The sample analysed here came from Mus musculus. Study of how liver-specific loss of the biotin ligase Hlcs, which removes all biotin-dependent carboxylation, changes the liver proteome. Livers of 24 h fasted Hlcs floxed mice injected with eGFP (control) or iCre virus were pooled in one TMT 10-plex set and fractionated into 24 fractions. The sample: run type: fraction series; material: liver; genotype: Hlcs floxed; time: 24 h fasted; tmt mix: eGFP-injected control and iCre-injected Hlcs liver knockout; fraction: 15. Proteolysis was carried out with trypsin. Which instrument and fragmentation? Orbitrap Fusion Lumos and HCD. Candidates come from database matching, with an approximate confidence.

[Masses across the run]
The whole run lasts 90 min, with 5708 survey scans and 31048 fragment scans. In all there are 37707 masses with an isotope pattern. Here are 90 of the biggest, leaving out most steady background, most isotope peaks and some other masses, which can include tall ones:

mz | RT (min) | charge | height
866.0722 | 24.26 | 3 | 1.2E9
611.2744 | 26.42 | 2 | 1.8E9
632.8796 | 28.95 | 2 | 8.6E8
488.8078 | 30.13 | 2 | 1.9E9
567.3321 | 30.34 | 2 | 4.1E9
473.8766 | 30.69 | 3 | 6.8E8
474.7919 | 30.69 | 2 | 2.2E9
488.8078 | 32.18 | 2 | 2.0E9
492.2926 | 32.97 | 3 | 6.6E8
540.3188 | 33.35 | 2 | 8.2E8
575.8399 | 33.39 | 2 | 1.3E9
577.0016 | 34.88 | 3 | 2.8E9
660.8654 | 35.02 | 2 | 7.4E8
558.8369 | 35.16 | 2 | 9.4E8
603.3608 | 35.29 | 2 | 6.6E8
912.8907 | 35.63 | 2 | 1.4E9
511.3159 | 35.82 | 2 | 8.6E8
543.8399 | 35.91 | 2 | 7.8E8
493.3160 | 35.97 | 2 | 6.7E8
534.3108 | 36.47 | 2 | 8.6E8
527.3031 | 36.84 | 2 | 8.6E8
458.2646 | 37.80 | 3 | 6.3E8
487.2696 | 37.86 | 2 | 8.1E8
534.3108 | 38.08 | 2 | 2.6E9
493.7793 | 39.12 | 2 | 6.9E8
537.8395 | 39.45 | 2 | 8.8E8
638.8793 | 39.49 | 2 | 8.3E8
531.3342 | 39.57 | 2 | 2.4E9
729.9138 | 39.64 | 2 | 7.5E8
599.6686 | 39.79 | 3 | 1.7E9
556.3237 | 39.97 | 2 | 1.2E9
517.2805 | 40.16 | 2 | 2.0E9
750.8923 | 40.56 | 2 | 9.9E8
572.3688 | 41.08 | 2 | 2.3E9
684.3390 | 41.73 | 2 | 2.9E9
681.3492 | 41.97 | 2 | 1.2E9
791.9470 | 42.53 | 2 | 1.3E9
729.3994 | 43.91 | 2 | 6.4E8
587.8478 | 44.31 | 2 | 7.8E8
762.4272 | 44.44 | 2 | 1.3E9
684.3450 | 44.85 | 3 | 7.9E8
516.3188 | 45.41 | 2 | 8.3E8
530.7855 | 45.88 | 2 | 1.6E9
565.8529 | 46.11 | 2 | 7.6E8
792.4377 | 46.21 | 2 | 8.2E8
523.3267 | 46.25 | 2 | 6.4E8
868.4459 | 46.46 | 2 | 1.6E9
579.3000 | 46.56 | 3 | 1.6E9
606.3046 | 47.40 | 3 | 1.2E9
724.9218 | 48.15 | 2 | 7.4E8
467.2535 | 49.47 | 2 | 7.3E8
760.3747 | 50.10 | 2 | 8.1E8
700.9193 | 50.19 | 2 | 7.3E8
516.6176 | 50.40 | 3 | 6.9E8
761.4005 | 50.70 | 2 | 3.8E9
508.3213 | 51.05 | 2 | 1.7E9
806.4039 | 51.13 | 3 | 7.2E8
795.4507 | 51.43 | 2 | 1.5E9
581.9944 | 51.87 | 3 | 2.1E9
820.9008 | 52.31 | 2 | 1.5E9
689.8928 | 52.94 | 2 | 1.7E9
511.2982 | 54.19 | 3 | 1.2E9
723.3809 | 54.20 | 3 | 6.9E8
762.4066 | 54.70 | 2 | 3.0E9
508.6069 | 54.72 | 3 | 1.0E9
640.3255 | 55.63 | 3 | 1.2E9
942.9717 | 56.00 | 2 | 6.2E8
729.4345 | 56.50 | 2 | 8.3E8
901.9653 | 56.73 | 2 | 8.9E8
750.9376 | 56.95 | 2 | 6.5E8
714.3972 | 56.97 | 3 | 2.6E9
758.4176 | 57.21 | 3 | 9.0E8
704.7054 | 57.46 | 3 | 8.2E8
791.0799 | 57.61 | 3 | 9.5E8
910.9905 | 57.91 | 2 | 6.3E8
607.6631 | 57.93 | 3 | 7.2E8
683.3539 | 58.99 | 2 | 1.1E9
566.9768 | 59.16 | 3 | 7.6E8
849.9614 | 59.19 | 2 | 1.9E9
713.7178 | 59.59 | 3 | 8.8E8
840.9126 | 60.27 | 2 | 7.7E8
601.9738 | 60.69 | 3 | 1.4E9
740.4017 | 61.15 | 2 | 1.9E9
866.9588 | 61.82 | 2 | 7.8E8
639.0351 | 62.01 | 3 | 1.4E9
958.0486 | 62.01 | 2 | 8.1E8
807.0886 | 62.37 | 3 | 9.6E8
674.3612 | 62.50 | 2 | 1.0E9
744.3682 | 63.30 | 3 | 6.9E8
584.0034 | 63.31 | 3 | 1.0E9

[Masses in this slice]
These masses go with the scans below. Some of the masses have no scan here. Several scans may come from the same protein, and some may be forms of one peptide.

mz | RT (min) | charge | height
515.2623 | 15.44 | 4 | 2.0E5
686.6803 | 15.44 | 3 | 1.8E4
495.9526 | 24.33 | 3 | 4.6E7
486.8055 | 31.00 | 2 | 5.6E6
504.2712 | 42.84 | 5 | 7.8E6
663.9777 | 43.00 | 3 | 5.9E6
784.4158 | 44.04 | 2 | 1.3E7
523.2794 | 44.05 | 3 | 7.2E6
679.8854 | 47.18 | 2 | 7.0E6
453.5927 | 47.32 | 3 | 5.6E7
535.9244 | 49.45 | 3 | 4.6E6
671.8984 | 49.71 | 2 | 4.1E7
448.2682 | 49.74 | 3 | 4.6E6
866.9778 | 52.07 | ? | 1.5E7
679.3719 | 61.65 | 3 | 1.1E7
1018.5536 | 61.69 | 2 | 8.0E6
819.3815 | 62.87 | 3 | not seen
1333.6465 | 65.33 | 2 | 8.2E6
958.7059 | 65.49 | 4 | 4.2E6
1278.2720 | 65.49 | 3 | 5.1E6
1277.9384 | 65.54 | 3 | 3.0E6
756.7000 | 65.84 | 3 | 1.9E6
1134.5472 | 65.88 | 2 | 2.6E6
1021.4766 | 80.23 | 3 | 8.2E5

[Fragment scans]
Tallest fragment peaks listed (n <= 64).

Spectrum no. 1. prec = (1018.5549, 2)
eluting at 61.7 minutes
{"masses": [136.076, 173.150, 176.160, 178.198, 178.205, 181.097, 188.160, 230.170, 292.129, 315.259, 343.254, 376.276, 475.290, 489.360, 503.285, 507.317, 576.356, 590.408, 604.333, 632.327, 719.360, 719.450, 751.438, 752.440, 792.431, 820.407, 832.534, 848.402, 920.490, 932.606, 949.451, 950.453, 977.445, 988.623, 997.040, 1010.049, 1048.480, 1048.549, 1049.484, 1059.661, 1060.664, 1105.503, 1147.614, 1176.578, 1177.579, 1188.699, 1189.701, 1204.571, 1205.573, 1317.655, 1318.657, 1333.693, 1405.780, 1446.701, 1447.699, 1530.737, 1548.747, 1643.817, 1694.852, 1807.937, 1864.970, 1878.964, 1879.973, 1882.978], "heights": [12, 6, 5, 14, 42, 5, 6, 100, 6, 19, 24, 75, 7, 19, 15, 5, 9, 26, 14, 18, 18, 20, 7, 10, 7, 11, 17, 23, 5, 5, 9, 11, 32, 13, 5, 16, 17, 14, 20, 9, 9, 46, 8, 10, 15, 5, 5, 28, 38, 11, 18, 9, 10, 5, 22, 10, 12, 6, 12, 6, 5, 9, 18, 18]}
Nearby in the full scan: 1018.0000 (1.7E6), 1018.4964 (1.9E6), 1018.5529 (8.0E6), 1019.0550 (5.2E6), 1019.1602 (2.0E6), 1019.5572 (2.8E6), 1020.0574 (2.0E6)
Peptide call: [+229.1629]-LC[+57.0215]ESEEAGVIETIK[+229.1629]
Est. probability: 0.99
Identified fragments:
- intact tag, 230.170
- a1, 315.259
- b1, 343.254
- y1, 376.276
- a2, 475.290
- y2, 489.360
- b2, 503.285
- y3, 590.408
- a3, 604.333
- b3, 632.327
- b4, 719.360
- y4, 719.450
- a5, 820.407
- y5, 832.534
- b5, 848.402
- a6, 949.451
- b6, 977.445
- y7, 988.623
- parent-NH3^2+, 1010.049
- b7, 1048.480
- b7 isotope, 1049.484
- y8, 1059.661
- y8 isotope, 1060.664
- b8, 1105.503
- a9, 1176.578
- y9, 1188.699
- y9 isotope, 1189.701
- b9, 1204.571
- b9 isotope, 1205.573
- b10, 1317.655
- b11, 1446.701

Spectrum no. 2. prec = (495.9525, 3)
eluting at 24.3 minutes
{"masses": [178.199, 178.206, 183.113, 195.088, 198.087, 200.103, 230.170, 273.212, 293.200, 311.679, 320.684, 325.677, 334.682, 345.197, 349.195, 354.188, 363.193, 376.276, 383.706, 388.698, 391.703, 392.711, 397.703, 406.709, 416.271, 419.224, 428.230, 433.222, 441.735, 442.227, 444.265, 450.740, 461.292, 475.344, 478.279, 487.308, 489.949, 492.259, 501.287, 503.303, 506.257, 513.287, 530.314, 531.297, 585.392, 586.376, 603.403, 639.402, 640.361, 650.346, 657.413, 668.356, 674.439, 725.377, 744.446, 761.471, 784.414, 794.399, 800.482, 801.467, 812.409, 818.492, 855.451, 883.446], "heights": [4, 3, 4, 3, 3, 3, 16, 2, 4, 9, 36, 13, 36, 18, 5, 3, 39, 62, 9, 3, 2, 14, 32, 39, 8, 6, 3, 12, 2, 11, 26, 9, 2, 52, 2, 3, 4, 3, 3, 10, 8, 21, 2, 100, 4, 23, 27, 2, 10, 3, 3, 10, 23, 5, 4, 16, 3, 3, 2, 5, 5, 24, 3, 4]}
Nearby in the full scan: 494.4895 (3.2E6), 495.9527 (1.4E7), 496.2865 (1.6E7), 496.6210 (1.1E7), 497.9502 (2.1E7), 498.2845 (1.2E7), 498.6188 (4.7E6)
Peptide call: [+229.1629]-DVSHGSAQVK[+229.1629]
Est. probability: 0.99
Identified fragments:
- int HG, 195.088
- int AQ, 200.103
- intact tag, 230.170
- b4-H2O^2+, 325.677
- b4^2+, 334.682
- b1, 345.197
- b5-H2O^2+, 354.188
- b5^2+, 363.193
- y1, 376.276
- b6-H2O^2+, 397.703
- b6^2+, 406.709
- a2, 416.271
- b7-H2O^2+, 433.222
- b7^2+, 442.227
- b2, 444.265
- y2, 475.344
- y7^2+, 478.279
- parent-H2O^3+, 489.949
- a3, 503.303
- b8^2+, 506.257
- b3-H2O, 513.287
- b3, 531.297
- y3-H2O, 585.392
- y3-NH3, 586.376
- y3, 603.403
- a4, 640.361
- b4-H2O, 650.346
- y4-NH3, 657.413
- b4, 668.356
- y4, 674.439
- b5, 725.377
- y5-NH3, 744.446
- y5, 761.471
- a6, 784.414
- b6-H2O, 794.399
- y6-H2O, 800.482
- y6-NH3, 801.467
- b6, 812.409
- y6, 818.492
- a7, 855.451
- b7, 883.446

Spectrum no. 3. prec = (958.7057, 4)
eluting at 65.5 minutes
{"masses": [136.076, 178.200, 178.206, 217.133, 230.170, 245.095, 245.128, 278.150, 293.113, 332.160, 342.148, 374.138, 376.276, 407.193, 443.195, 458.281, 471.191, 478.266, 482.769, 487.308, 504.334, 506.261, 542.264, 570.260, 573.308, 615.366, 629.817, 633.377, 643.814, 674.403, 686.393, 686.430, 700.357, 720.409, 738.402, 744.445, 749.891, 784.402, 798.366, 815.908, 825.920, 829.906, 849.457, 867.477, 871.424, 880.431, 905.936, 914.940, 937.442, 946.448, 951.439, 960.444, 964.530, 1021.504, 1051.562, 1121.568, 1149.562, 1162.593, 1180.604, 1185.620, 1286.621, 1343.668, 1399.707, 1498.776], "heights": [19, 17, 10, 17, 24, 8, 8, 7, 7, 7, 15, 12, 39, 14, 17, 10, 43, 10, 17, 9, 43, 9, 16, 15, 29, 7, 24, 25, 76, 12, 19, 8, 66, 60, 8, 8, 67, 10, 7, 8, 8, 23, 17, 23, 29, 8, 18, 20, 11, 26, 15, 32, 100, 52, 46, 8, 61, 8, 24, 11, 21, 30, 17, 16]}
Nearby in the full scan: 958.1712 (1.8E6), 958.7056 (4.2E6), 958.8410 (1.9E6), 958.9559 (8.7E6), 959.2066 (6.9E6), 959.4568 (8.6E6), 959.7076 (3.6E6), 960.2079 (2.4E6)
Peptide call: [+229.1629]-IDDIYGDQHLVC[+57.0215]TC[+57.0215]PPM[+15.9949]EVYESPFSEQK[+229.1629]
Est. probability: 0.99
Identified fragments:
- imm(Y), 136.076
- int PF-CO, 217.133
- intact tag, 230.170
- int PM[+15.9949], 245.095
- int PF, 245.128
- int YE, 293.113
- int SPF, 332.160
- int PPM[+15.9949], 342.148
- int PM[+15.9949]E, 374.138
- y1, 376.276
- b2, 458.281
- int PPM[+15.9949]E, 471.191
- y6^2+, 482.769
- y2-NH3, 487.308
- y2, 504.334
- int PPM[+15.9949]EV, 570.260
- b3, 573.308
- y3-H2O, 615.366
- y3, 633.377
- b9^2+, 643.814
- b4, 686.393
- b10^2+, 700.357
- y4, 720.409
- b11^2+, 749.891
- b12^2+, 829.906
- b5, 849.457
- y5, 867.477
- b13-H2O^2+, 871.424
- b13^2+, 880.431
- b14-H2O^2+, 951.439
- b14^2+, 960.444
- y6, 964.530
- b7, 1021.504
- y7, 1051.562
- a8, 1121.568
- b8, 1149.562
- y8-H2O, 1162.593
- y8, 1180.604
- b9, 1286.621
- y9, 1343.668
- b10, 1399.707
- b11, 1498.776

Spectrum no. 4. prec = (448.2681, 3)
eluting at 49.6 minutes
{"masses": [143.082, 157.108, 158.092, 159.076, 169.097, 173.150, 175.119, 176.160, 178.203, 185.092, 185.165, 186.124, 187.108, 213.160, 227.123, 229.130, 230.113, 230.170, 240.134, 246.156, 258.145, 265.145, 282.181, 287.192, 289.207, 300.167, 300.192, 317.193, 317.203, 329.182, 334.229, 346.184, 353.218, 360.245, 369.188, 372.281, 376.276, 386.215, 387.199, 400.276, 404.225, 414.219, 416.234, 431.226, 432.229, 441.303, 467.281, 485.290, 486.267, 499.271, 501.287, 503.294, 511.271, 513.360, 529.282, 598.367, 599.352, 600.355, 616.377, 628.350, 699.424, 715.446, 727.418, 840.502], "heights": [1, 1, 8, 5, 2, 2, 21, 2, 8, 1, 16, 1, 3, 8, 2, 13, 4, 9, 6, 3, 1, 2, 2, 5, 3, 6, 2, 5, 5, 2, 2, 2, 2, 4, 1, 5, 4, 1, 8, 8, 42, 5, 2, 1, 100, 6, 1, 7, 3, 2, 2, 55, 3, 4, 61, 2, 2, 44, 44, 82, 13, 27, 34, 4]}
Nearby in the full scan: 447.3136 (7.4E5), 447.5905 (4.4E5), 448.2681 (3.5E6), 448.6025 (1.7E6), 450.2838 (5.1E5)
Peptide call: [+229.1629]-SDPVVIVSAAR
Est. probability: 0.99
Identified fragments:
- int AA, 143.082
- y1-H2O, 157.108
- y1-NH3, 158.092
- int SA, 159.076
- int VS-H2O, 169.097
- y1, 175.119
- int VI-CO, 185.165
- int VS, 187.108
- int VI, 213.160
- y2-NH3, 229.130
- int SAA, 230.113
- intact tag, 230.170
- int VSA-H2O, 240.134
- y2, 246.156
- int VSA, 258.145
- int IVS-H2O, 282.181
- a1, 289.207
- y3-NH3, 300.167
- int IVS, 300.192
- y3, 317.193
- b1, 317.203
- int VSAA, 329.182
- y4-H2O, 386.215
- y4-NH3, 387.199
- y4, 404.225
- b2-H2O, 414.219
- b2, 432.229
- y5-NH3, 486.267
- a3, 501.287
- y5, 503.294
- b3-H2O, 511.271
- b3, 529.282
- y6-H2O, 598.367
- y6-NH3, 599.352
- a4, 600.355
- y6, 616.377
- b4, 628.350
- a5, 699.424
- y7, 715.446
- b5, 727.418
- b6, 840.502

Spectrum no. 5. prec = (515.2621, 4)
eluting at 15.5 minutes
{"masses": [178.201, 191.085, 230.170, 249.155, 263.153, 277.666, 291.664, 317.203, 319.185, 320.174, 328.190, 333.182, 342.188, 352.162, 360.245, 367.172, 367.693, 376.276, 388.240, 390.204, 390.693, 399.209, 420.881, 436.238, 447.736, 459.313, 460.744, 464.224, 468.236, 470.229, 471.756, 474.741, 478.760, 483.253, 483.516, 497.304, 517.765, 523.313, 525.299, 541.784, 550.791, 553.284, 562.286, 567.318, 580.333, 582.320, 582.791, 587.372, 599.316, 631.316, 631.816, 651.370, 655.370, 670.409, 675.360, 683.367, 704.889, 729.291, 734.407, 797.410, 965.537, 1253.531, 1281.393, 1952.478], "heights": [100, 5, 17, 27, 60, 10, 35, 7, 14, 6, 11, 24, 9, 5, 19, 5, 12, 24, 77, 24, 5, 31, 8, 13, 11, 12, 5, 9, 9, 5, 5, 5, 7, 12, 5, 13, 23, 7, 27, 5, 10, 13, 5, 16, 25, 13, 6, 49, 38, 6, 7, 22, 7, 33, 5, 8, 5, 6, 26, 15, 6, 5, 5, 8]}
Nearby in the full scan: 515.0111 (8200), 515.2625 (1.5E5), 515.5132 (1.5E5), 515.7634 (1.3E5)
Peptide call: [+229.1629]-SAHGTNPASAHM[+15.9949]AGM[+15.9949]K[+229.1629]
Est. probability: 0.99
Identified fragments:
- intact tag, 230.170
- b3^2+, 263.153
- b4^2+, 291.664
- b1, 317.203
- b5-H2O^2+, 333.182
- b5^2+, 342.188
- a2, 360.245
- int AHGT, 367.172
- y1, 376.276
- b2, 388.240
- b6-H2O^2+, 390.204
- b6-NH3^2+, 390.693
- b6^2+, 399.209
- b11^3+, 420.881
- y6-CH4SO^2+, 436.238
- b7^2+, 447.736
- y2-CH4SO, 459.313
- int PASAH, 464.224
- y6^2+, 468.236
- b8-NH3^2+, 474.741
- b8^2+, 483.253
- a3, 497.304
- b9-H2O^2+, 517.765
- y2, 523.313
- b3, 525.299
- y9-CH4SO^2+, 550.791
- b10-H2O^2+, 553.284
- b10^2+, 562.286
- y3, 580.333
- b4, 582.320
- y9^2+, 582.791
- y4-CH4SO, 587.372
- y10-CH4SO^2+, 599.316
- y10^2+, 631.316
- y10^2+ isotope, 631.816
- y4, 651.370
- a5, 655.370
- b5, 683.367
- y5-CH4SO, 734.407
- b6, 797.410

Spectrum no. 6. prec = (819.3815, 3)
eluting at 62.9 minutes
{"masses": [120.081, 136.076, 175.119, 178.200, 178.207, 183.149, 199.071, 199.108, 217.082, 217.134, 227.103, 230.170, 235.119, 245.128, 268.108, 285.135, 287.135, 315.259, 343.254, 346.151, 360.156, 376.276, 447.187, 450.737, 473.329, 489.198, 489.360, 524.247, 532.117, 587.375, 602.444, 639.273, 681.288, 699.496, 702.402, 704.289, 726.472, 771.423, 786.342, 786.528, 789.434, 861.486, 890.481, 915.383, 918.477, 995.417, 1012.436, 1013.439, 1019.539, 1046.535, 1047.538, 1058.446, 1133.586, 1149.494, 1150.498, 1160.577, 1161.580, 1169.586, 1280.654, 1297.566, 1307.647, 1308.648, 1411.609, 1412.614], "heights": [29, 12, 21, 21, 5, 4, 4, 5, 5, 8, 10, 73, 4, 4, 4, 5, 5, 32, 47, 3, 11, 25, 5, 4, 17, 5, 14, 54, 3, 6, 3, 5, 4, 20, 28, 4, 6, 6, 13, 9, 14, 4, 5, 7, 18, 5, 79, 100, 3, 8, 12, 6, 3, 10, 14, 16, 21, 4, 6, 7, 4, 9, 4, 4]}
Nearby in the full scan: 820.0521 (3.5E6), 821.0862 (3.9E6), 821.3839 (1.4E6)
Peptide call: [+229.1629]-IPFDSEQNFHPEFDGYER
Est. probability: 0.99
Identified fragments:
- imm(F), 120.081
- imm(Y), 136.076
- y1, 175.119
- int SE-H2O, 199.071
- int PE-CO, 199.108
- int SE, 217.082
- int PF-CO, 217.134
- int PE, 227.103
- intact tag, 230.170
- int HP, 235.119
- int PF, 245.128
- int FH, 285.135
- y2-NH3, 287.135
- a1, 315.259
- b1, 343.254
- int PFD, 360.156
- int PFDS, 447.187
- int PEFD, 489.198
- y4, 524.247
- b3, 587.375
- y5, 639.273
- b4, 702.402
- int PFDSEQ, 704.289
- b5-H2O, 771.423
- y6, 786.342
- b5, 789.434
- a6, 890.481
- y7, 915.383
- b6, 918.477
- y8-NH3, 995.417
- y8, 1012.436
- y8 isotope, 1013.439
- b7, 1046.535
- y9, 1149.494
- y9 isotope, 1150.498
- b8, 1160.577
- b8 isotope, 1161.580
- b9, 1307.647

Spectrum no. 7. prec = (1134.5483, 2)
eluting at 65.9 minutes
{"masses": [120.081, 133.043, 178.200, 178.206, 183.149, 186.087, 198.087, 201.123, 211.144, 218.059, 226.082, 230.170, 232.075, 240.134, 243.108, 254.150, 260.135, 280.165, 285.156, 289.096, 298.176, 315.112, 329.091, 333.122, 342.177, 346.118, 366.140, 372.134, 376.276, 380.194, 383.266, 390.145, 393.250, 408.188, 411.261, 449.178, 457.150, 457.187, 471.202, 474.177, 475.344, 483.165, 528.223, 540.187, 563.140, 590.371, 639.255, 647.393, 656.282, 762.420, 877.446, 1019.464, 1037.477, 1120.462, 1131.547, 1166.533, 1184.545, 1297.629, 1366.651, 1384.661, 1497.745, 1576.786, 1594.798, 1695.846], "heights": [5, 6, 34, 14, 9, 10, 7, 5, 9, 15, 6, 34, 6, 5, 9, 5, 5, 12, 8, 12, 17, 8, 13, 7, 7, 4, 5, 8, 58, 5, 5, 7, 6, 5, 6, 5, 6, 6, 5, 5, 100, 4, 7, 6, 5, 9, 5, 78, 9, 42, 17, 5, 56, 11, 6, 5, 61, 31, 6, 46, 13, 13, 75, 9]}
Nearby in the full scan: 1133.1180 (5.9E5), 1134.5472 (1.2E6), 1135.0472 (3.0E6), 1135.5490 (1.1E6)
Peptide call: VGQGC[+57.0215]ATPLSLFC[+57.0215]DDGDVK[+229.1629]
Est. probability: 0.99
Identified fragments:
- imm(F), 120.081
- imm(C(cam)), 133.043
- int PL-CO, 183.149
- int GQ, 186.087
- int LS, 201.123
- int PL, 211.144
- int GC[+57.0215], 218.059
- intact tag, 230.170
- int C[+57.0215]A, 232.075
- int GQG, 243.108
- int PLS-H2O, 280.165
- b3, 285.156
- int GC[+57.0215]A, 289.096
- int PLS, 298.176
- int C[+57.0215]AT-H2O, 315.112
- int C[+57.0215]AT, 333.122
- b4, 342.177
- int QGC[+57.0215], 346.118
- y1, 376.276
- int GC[+57.0215]AT, 390.145
- int PLSL, 411.261
- y2, 475.344
- y3, 590.371
- y4, 647.393
- b7-H2O, 656.282
- y5, 762.420
- y6, 877.446
- y7-H2O, 1019.464
- y7, 1037.477
- y8-H2O, 1166.533
- y8, 1184.545
- y9, 1297.629
- y10-H2O, 1366.651
- y10, 1384.661
- y11, 1497.745
- y12-H2O, 1576.786
- y12, 1594.798
- y13, 1695.846

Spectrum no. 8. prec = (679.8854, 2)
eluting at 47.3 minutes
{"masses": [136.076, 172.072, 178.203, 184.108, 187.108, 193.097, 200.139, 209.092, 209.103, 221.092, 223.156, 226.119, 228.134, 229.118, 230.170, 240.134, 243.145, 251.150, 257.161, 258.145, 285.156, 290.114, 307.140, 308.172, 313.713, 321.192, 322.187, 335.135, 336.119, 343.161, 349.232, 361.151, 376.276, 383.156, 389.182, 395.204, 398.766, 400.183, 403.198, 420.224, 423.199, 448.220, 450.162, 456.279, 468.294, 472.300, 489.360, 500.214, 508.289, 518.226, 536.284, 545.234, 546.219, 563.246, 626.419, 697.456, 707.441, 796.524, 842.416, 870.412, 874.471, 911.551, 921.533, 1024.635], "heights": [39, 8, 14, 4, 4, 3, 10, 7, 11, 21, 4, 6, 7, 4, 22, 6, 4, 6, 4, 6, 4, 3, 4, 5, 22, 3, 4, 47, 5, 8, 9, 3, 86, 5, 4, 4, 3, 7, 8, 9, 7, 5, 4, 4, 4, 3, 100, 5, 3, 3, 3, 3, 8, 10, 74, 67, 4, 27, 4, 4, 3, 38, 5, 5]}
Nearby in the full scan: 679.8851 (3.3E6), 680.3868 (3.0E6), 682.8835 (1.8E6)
Peptide call: YGNIDVAHLK[+229.1629]
Est. probability: 0.99
Identified fragments:
- imm(Y), 136.076
- int GN, 172.072
- a2, 193.097
- int NI-CO, 200.139
- int AH, 209.103
- b2, 221.092
- int HL-CO, 223.156
- int NI, 228.134
- int ID, 229.118
- intact tag, 230.170
- int HL, 251.150
- int GNI, 285.156
- a3, 307.140
- int VAH, 308.172
- int AHL, 322.187
- b3, 335.135
- int NID, 343.161
- y1, 376.276
- y5^2+, 398.766
- int GNID, 400.183
- a4, 420.224
- int DVAH, 423.199
- b4, 448.220
- y6^2+, 456.279
- y2, 489.360
- b5-H2O, 545.234
- b5-NH3, 546.219
- b5, 563.246
- y3, 626.419
- y4, 697.456
- y5, 796.524
- a8, 842.416
- b8, 870.412
- y6, 911.551
- y7, 1024.635

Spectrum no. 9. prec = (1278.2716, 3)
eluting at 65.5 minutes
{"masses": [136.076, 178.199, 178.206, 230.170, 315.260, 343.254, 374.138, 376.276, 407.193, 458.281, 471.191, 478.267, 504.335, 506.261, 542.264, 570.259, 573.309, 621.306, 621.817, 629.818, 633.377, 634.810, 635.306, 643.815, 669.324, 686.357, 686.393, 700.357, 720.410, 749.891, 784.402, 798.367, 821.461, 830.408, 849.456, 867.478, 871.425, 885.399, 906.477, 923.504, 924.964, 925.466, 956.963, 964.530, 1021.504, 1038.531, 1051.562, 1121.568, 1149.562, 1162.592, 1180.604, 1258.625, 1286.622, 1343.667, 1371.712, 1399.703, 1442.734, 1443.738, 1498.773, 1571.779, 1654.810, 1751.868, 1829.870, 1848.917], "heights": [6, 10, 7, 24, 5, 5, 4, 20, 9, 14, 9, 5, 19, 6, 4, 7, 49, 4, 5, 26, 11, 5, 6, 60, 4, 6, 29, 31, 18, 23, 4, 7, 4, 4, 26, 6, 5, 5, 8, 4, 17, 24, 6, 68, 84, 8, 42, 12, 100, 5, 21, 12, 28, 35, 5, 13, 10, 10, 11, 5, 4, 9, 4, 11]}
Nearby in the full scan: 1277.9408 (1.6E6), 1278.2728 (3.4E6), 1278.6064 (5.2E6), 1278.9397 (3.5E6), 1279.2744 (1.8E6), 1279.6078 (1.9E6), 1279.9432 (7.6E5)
Peptide call: [+229.1629]-IDDIYGDQHLVC[+57.0215]TC[+57.0215]PPM[+15.9949]EVYESPFSEQK[+229.1629] via the M+1 peak
Est. probability: 0.90
Identified fragments:
- imm(Y), 136.076
- intact tag, 230.170
- a1, 315.260
- b1, 343.254
- int PM[+15.9949]E, 374.138
- y1, 376.276
- b2, 458.281
- int PPM[+15.9949]E, 471.191
- y2, 504.335
- int PPM[+15.9949]EV, 570.259
- b3, 573.309
- y3, 633.377
- b9-H2O^2+, 634.810
- b9-NH3^2+, 635.306
- b9^2+, 643.815
- b4, 686.393
- b10^2+, 700.357
- y4, 720.410
- b11^2+, 749.891
- a5, 821.461
- b5, 849.456
- y5, 867.478
- b13-H2O^2+, 871.425
- b6, 906.477
- y14-CH4SO^2+, 924.964
- y14-CH4SO^2+ isotope, 925.466
- y14^2+, 956.963
- y6, 964.530
- b7, 1021.504
- y7, 1051.562
- a8, 1121.568
- b8, 1149.562
- y8-H2O, 1162.592
- y8, 1180.604
- a9, 1258.625
- b9, 1286.622
- y9, 1343.667
- a10, 1371.712
- b10, 1399.703
- y10, 1442.734
- y10 isotope, 1443.738
- b11, 1498.773
- y11, 1571.779
- y12-CH4SO, 1654.810
- y13-CH4SO, 1751.868
- y14-CH4SO, 1848.917

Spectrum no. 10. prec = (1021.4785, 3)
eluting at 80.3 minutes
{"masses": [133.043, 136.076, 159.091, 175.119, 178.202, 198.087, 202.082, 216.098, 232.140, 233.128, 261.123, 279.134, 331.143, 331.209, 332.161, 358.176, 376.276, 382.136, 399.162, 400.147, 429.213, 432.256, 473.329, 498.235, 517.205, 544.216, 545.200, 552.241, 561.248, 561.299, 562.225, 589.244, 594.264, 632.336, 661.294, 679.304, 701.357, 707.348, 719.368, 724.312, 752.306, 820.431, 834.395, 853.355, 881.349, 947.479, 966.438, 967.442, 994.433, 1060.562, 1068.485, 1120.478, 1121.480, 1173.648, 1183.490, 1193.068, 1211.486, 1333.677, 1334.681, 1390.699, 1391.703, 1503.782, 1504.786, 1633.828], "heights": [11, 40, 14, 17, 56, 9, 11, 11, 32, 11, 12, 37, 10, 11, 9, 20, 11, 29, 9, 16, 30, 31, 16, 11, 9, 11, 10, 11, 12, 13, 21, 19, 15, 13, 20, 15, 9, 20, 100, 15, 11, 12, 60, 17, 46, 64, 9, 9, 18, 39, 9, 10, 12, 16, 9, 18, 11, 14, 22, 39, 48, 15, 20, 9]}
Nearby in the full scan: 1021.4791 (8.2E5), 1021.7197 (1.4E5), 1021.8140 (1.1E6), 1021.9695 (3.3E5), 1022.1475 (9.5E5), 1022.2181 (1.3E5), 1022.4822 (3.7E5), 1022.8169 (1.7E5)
Peptide call: QSNSYVPPYAC[+57.0215]YELGC[+57.0215]LLLDSAETVGR
Est. probability: 0.99
Identified fragments:
- imm(C(cam)), 133.043
- imm(Y), 136.076
- y1, 175.119
- b2-H2O, 198.087
- int SN, 202.082
- b2, 216.098
- y2, 232.140
- int PY-CO, 233.128
- int PY, 261.123
- int LGC[+57.0215], 331.143
- y3, 331.209
- int PYA, 332.161
- int PPY, 358.176
- b4-H2O, 399.162
- b4-NH3, 400.147
- int PPYA, 429.213
- y4, 432.256
- y5, 561.299
- b5-H2O, 562.225
- int PPYAC[+57.0215], 589.244
- y6, 632.336
- b6-H2O, 661.294
- b6, 679.304
- y7-H2O, 701.357
- y7, 719.368
- int PPYAC[+57.0215]Y, 752.306
- y8, 834.395
- y9, 947.479
- y10, 1060.562
- y11, 1173.648
- y12, 1333.677
- y12 isotope, 1334.681
- y13, 1390.699
- y13 isotope, 1391.703
- y14, 1503.782
- y14 isotope, 1504.786

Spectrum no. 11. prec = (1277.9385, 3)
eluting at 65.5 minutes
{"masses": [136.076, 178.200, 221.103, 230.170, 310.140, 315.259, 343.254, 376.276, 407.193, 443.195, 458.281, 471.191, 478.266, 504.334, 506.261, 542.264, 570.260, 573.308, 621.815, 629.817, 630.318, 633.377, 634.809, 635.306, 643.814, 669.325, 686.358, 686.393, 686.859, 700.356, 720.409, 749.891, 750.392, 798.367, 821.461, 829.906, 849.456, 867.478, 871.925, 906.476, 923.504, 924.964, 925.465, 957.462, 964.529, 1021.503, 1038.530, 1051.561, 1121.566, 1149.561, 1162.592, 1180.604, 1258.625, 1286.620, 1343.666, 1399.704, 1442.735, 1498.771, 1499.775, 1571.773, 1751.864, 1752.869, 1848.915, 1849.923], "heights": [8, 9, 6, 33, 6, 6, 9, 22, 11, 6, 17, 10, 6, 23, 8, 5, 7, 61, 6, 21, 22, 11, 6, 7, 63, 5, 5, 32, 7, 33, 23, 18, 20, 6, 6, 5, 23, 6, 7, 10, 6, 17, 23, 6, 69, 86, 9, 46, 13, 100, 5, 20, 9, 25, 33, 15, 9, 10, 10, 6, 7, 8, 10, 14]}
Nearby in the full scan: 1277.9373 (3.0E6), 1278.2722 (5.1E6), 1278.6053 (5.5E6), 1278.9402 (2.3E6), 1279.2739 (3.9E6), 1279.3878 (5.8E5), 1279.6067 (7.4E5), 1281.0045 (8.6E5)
Same neutral mass as scan 3, at another charge and at about the same time. Recurring here: that scan's y2, y3, y4, y5, y6, y7, y8 and y9.
Peptide call: [+229.1629]-IDDIYGDQHLVC[+57.0215]TC[+57.0215]PPM[+15.9949]EVYESPFSEQK[+229.1629]
Est. probability: 0.99
Identified fragments:
- imm(Y), 136.076
- intact tag, 230.170
- a1, 315.259
- b1, 343.254
- y1, 376.276
- b2, 458.281
- int PPM[+15.9949]E, 471.191
- y2, 504.334
- int PPM[+15.9949]EV, 570.260
- b3, 573.308
- y3, 633.377
- b9-H2O^2+, 634.809
- b9-NH3^2+, 635.306
- b9^2+, 643.814
- b4, 686.393
- b10^2+, 700.356
- y4, 720.409
- b11^2+, 749.891
- b11^2+ isotope, 750.392
- a5, 821.461
- b12^2+, 829.906
- b5, 849.456
- y5, 867.478
- b6, 906.476
- y6, 964.529
- b7, 1021.503
- y7, 1051.561
- a8, 1121.566
- b8, 1149.561
- y8-H2O, 1162.592
- y8, 1180.604
- a9, 1258.625
- b9, 1286.620
- y9, 1343.666
- b10, 1399.704
- y10, 1442.735
- b11, 1498.771
- b11 isotope, 1499.775
- y11, 1571.773
- y13-CH4SO, 1751.864
- y13-CH4SO isotope, 1752.869
- y14-CH4SO, 1848.915
- y14-CH4SO isotope, 1849.923

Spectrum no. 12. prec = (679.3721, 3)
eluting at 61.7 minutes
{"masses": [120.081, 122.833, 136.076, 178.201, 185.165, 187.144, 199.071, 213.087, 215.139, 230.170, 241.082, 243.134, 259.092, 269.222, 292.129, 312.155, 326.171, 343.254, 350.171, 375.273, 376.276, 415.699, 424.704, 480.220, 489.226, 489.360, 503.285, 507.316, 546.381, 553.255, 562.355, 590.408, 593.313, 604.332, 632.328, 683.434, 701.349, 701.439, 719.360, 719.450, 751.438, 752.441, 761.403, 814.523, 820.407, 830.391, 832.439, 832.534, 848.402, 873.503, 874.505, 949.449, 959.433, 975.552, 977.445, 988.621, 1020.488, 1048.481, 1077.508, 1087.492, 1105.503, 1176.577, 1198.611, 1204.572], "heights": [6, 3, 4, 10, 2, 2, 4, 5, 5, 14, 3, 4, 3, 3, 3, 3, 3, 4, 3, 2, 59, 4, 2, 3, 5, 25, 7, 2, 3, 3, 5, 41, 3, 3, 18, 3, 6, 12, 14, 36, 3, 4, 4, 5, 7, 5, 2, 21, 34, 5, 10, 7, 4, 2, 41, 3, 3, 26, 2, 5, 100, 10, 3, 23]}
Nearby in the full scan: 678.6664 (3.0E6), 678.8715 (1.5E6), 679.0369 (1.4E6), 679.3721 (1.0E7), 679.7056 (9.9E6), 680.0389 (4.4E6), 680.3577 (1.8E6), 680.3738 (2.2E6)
The same neutral mass as scan 1, in a different charge state and at about the same time. The peaks in common include that scan's b8, b9, y1, y2, y3, y4, y5 and y7.
Peptide call: [+229.1629]-LC[+57.0215]ESEEAGVIETIK[+229.1629]
Est. probability: 0.99
Identified fragments:
- int TI-CO, 187.144
- int TI, 215.139
- intact tag, 230.170
- int EE-H2O, 241.082
- int IE, 243.134
- int EE, 259.092
- b1, 343.254
- y1, 376.276
- y2, 489.360
- b2, 503.285
- y3, 590.408
- a3, 604.332
- b3, 632.328
- b4-H2O, 701.349
- y4-H2O, 701.439
- b4, 719.360
- y4, 719.450
- y5-H2O, 814.523
- a5, 820.407
- b5-H2O, 830.391
- y5, 832.534
- b5, 848.402
- a6, 949.449
- b6-H2O, 959.433
- b6, 977.445
- y7, 988.621
- a7, 1020.488
- b7, 1048.481
- a8, 1077.508
- b8-H2O, 1087.492
- b8, 1105.503
- a9, 1176.577
- b9, 1204.572

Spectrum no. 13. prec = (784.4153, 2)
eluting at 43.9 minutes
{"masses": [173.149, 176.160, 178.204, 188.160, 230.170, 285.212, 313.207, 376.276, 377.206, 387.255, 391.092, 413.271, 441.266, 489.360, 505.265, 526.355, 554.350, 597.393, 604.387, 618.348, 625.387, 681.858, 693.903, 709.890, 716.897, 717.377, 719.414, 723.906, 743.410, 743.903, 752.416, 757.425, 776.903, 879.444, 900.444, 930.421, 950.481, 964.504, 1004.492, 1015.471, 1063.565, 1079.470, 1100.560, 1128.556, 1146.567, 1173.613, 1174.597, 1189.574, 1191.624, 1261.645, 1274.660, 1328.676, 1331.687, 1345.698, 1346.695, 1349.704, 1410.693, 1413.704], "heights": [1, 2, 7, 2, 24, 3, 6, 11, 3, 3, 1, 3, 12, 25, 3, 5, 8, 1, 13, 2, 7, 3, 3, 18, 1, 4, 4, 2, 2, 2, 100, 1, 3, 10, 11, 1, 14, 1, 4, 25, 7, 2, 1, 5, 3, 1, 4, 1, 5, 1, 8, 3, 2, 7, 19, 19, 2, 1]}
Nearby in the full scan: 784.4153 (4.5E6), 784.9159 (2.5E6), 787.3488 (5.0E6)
Peptide call: [+229.1629]-M[+15.9949]QLAC[+57.0215]DDLK[+229.1629]
Est. probability: 0.99
Identified fragments:
- intact tag, 230.170
- y1, 376.276
- b1, 377.206
- int C[+57.0215]DD, 391.092
- b2-CH4SO, 441.266
- y2, 489.360
- b2, 505.265
- b3-CH4SO, 554.350
- y3, 604.387
- b3, 618.348
- b4-CH4SO, 625.387
- y4, 719.414
- parent-CH4SO^2+, 752.416
- y5, 879.444
- b6-CH4SO, 900.444
- y6, 950.481
- b7-CH4SO, 1015.471
- y7, 1063.565
- b7, 1079.470
- b8-CH4SO, 1128.556
- y8-H2O, 1173.613
- y8-NH3, 1174.597
- y8, 1191.624

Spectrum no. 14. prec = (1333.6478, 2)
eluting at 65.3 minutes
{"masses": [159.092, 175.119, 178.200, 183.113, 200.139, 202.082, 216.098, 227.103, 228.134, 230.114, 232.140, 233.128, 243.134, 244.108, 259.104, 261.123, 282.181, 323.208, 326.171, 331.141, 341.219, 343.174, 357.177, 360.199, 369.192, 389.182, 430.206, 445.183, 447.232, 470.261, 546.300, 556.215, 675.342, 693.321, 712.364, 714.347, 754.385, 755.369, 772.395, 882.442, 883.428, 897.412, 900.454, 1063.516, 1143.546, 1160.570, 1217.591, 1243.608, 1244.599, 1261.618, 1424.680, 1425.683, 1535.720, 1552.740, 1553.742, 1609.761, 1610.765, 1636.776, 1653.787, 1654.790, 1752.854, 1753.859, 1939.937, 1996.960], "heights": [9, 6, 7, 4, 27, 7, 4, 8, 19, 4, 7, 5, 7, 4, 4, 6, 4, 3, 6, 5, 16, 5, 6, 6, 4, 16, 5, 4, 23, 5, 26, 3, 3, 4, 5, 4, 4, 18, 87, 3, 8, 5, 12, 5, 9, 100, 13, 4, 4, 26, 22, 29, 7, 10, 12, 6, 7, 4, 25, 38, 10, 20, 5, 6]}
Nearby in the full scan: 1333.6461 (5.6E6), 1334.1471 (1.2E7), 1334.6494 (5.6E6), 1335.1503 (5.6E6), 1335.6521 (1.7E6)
Peptide call: NLLENSGWVTQYTPYQPEVSQGR
Est. probability: 0.99
Identified fragments:
- imm(W), 159.092
- y1, 175.119
- a2, 200.139
- int NS, 202.082
- int SQ, 216.098
- int PE, 227.103
- b2, 228.134
- int TQ, 230.114
- y2, 232.140
- int PY-CO, 233.128
- int LE, 243.134
- int GW, 244.108
- int NSG, 259.104
- int PY, 261.123
- b3-H2O, 323.208
- int PEV, 326.171
- int SGW, 331.141
- b3, 341.219
- y3-NH3, 343.174
- int LEN, 357.177
- y3, 360.199
- int PYQ, 389.182
- y4-NH3, 430.206
- int NSGW, 445.183
- y4, 447.232
- b4, 470.261
- y5, 546.300
- y6, 675.342
- int PYQPEV, 714.347
- y7-H2O, 754.385
- y7-NH3, 755.369
- y7, 772.395
- y8-H2O, 882.442
- y8-NH3, 883.428
- b8-NH3, 897.412
- y8, 900.454
- y9, 1063.516
- y10-NH3, 1143.546
- y10, 1160.570
- y11-H2O, 1243.608
- y11-NH3, 1244.599
- y11, 1261.618
- y12, 1424.680
- y12 isotope, 1425.683
- y13-NH3, 1535.720
- y13, 1552.740
- y13 isotope, 1553.742
- y14, 1653.787
- y14 isotope, 1654.790
- y15, 1752.854
- y15 isotope, 1753.859

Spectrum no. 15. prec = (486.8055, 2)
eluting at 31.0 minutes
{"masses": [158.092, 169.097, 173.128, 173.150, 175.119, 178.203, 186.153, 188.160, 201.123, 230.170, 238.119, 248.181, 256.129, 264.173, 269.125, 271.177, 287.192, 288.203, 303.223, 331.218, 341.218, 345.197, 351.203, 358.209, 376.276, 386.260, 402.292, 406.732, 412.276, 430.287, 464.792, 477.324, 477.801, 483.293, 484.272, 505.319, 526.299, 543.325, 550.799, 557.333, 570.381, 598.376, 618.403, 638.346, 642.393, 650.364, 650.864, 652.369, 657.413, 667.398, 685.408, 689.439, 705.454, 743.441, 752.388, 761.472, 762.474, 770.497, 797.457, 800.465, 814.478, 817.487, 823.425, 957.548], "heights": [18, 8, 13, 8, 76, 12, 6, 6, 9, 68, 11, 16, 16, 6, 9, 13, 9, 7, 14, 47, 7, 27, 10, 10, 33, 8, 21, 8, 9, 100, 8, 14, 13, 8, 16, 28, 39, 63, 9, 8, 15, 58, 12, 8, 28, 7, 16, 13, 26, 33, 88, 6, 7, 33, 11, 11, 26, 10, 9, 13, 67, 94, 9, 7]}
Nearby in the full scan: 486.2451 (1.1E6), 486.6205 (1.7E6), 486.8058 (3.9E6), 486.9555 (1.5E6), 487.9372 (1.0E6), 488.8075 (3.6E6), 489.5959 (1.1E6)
Peptide call: [+229.1629]-TVPASIR
Est. probability: 0.98
Identified fragments:
- y1-NH3, 158.092
- int PA, 169.097
- int SI-CO, 173.128
- y1, 175.119
- int SI, 201.123
- intact tag, 230.170
- int PAS-H2O, 238.119
- int PAS, 256.129
- y2-NH3, 271.177
- y2, 288.203
- a1, 303.223
- b1, 331.218
- y3-NH3, 358.209
- a2, 402.292
- b2-H2O, 412.276
- b2, 430.287
- parent-H2O^2+, 477.801
- y5-NH3, 526.299
- y5, 543.325
- a4, 570.381
- b4, 598.376
- y6, 642.393
- a5, 657.413
- b5-H2O, 667.398
- b5, 685.408

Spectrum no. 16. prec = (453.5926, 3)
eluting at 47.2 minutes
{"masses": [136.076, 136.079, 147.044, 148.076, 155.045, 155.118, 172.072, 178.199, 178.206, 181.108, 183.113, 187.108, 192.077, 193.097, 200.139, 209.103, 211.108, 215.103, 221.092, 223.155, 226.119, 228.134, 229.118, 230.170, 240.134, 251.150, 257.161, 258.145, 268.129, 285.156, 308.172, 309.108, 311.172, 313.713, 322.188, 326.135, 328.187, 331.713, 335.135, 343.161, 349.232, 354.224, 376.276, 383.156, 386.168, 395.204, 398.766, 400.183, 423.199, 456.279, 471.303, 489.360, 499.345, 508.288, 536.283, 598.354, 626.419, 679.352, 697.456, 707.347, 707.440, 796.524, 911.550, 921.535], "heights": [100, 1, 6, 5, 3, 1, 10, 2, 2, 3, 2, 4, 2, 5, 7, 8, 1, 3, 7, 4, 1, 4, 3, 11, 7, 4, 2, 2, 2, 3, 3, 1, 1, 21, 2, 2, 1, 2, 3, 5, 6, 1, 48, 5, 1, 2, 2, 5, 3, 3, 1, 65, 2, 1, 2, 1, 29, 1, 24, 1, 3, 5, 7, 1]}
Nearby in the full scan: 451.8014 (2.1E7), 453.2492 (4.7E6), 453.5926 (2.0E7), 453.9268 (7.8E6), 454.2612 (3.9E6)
Same neutral mass as scan 8, at another charge and at about the same time. Recurring here: scan 8's y1, y2, y3, y4, y5, y5^2+, y6 and y6^2+.
Peptide call: YGNIDVAHLK[+229.1629]
Est. probability: 0.99
Identified fragments:
- imm(Y), 136.076
- int GN, 172.072
- int AH-CO, 181.108
- int DV-CO, 187.108
- a2, 193.097
- int NI-CO, 200.139
- int AH, 209.103
- int DV, 215.103
- b2, 221.092
- int HL-CO, 223.155
- int NI, 228.134
- int ID, 229.118
- intact tag, 230.170
- int HL, 251.150
- int GNI, 285.156
- int VAH, 308.172
- y3^2+, 313.713
- int AHL, 322.188
- int IDV, 328.187
- b3, 335.135
- int NID, 343.161
- y4^2+, 349.232
- y1, 376.276
- y5^2+, 398.766
- int GNID, 400.183
- int DVAH, 423.199
- y6^2+, 456.279
- y2, 489.360
- y9^2+, 598.354
- y3, 626.419
- y4, 697.456
- y5, 796.524
- y6, 911.550

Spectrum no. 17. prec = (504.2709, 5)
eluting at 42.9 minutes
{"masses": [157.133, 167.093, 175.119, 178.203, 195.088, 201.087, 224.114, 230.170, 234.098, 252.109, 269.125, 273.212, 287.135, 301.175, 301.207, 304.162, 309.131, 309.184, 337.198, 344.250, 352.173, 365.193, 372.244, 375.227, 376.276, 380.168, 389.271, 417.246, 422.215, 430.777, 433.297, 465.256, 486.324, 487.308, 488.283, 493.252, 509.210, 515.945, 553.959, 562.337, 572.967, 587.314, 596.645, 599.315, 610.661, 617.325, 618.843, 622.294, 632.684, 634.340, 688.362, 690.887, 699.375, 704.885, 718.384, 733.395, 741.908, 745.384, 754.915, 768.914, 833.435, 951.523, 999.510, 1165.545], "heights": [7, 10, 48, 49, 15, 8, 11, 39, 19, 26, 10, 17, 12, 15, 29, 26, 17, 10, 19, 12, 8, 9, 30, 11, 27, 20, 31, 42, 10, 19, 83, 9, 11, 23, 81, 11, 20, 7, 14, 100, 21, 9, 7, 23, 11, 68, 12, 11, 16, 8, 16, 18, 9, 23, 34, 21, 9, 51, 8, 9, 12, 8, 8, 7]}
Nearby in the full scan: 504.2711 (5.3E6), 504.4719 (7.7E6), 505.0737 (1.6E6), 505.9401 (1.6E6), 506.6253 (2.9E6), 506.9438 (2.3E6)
Peptide call: [+229.1629]-AAW[+15.9949]GK[+229.1629]IGGHGAEYGAEALER
Est. probability: 0.35
Also possible: [+229.1629]-AAWGK[+229.1629]IGGH[+15.9949]GAEYGAEALER (prob. 0.35)
The fragments leave the site open.
Identified fragments for the leading candidate:
- y1, 175.119
- intact tag, 230.170
- int GGH, 252.109
- a1, 273.212
- y2-NH3, 287.135
- b1, 301.207
- y2, 304.162
- int GGHG, 309.131
- a2, 344.250
- int IGGH, 365.193
- b2, 372.244
- y3, 417.246
- y4, 488.283
- y5-H2O, 599.315
- b14^3+, 610.661
- y5, 617.325
- b15^3+, 634.340
- y6, 688.362
- y7, 745.384
- y11, 1165.545

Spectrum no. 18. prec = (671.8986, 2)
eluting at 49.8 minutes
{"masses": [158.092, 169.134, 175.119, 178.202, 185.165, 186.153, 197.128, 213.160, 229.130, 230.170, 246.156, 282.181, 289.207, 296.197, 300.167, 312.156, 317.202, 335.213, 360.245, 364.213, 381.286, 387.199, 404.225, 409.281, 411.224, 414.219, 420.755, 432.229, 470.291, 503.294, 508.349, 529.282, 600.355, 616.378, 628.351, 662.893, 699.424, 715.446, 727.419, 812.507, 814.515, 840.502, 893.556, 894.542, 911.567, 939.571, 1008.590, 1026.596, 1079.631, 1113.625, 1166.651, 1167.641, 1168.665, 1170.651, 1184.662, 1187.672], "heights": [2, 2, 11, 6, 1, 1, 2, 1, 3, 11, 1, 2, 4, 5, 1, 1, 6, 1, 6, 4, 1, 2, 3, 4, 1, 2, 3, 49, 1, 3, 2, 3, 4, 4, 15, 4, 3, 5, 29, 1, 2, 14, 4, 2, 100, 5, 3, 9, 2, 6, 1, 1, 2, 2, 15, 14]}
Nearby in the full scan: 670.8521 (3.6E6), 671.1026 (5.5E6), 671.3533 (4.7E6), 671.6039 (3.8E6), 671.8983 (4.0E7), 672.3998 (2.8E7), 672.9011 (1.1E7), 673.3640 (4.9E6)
The same neutral mass as scan 4, in a different charge state and at about the same time. The peaks in common include scan 4's b5, b6, y1, y2, y4, y5, y6 and y7.
Peptide call: [+229.1629]-SDPVVIVSAAR
Est. probability: 0.99
Identified fragments:
- y1-NH3, 158.092
- int PV-CO, 169.134
- y1, 175.119
- int VI-CO, 185.165
- int PV, 197.128
- int VI, 213.160
- y2-NH3, 229.130
- intact tag, 230.170
- y2, 246.156
- a1, 289.207
- int PVV, 296.197
- y3-NH3, 300.167
- int DPV, 312.156
- b1, 317.202
- y4-NH3, 387.199
- y4, 404.225
- int PVVI, 409.281
- int DPVV, 411.224
- b2-H2O, 414.219
- b2, 432.229
- y5, 503.294
- int PVVIV, 508.349
- b3, 529.282
- a4, 600.355
- y6, 616.378
- b4, 628.351
- parent-H2O^2+, 662.893
- a5, 699.424
- y7, 715.446
- b5, 727.419
- a6, 812.507
- y8, 814.515
- b6, 840.502
- y9-H2O, 893.556
- y9-NH3, 894.542
- y9, 911.567
- b7, 939.571
- b8-H2O, 1008.590
- b8, 1026.596
- b9-H2O, 1079.631

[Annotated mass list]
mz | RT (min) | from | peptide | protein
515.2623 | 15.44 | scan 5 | [+229.1629]-SAHGTNPASAHM[+15.9949]AGM[+15.9949]K[+229.1629] | Gldc
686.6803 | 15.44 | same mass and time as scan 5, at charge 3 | [+229.1629]-SAHGTNPASAHM[+15.9949]AGM[+15.9949]K[+229.1629] | Gldc
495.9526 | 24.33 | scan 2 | [+229.1629]-DVSHGSAQVK[+229.1629] | Hba-a1
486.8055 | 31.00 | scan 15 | [+229.1629]-TVPASIR | Gldc
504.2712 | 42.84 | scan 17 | [+229.1629]-AAW[+15.9949]GK[+229.1629]IGGHGAEYGAEALER (only a guess) | Hba-a1, if the peptide is right
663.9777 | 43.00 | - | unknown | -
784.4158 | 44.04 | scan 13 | [+229.1629]-M[+15.9949]QLAC[+57.0215]DDLK[+229.1629] | Ttc39c
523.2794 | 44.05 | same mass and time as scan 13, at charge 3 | [+229.1629]-M[+15.9949]QLAC[+57.0215]DDLK[+229.1629] | Ttc39c
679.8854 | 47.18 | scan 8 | YGNIDVAHLK[+229.1629] | Gldc
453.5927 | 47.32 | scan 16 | YGNIDVAHLK[+229.1629] | Gldc
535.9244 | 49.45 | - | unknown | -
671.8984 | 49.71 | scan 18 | [+229.1629]-SDPVVIVSAAR | Acat2
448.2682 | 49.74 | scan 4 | [+229.1629]-SDPVVIVSAAR | Acat2
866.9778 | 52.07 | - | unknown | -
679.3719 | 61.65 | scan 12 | [+229.1629]-LC[+57.0215]ESEEAGVIETIK[+229.1629] | Ttc39c
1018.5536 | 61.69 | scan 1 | [+229.1629]-LC[+57.0215]ESEEAGVIETIK[+229.1629] | Ttc39c
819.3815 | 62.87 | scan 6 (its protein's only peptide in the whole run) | [+229.1629]-IPFDSEQNFHPEFDGYER | Pgghg (rests on one peptide)
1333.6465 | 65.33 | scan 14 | NLLENSGWVTQYTPYQPEVSQGR | Gldc
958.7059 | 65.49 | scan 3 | [+229.1629]-IDDIYGDQHLVC[+57.0215]TC[+57.0215]PPM[+15.9949]EVYESPFSEQK[+229.1629] | Gldc
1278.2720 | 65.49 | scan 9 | [+229.1629]-IDDIYGDQHLVC[+57.0215]TC[+57.0215]PPM[+15.9949]EVYESPFSEQK[+229.1629] via the M+1 peak | Gldc
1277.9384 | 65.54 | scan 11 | [+229.1629]-IDDIYGDQHLVC[+57.0215]TC[+57.0215]PPM[+15.9949]EVYESPFSEQK[+229.1629] | Gldc
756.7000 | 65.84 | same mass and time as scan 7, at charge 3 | VGQGC[+57.0215]ATPLSLFC[+57.0215]DDGDVK[+229.1629] | Prorsd1
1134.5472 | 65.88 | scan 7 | VGQGC[+57.0215]ATPLSLFC[+57.0215]DDGDVK[+229.1629] | Prorsd1
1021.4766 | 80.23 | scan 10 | QSNSYVPPYAC[+57.0215]YELGC[+57.0215]LLLDSAETVGR | Ttc39c

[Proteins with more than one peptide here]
- Scans 1, 10, 12 and 13: 3 peptides of Tetratricopeptide repeat protein 39C (Ttc39c, Q8VE09). These scans cover residues 80-88, 93-106 and 516-542 of its 580 residues.
- Scans 3, 5, 8, 9, 11, 14, 15 and 16: 5 peptides of Glycine dehydrogenase (decarboxylating), mitochondrial (Gldc, Q91W43). These scans cover residues 99-105, 155-177, 654-669, 678-687 and 994-1021 of its 1025 residues.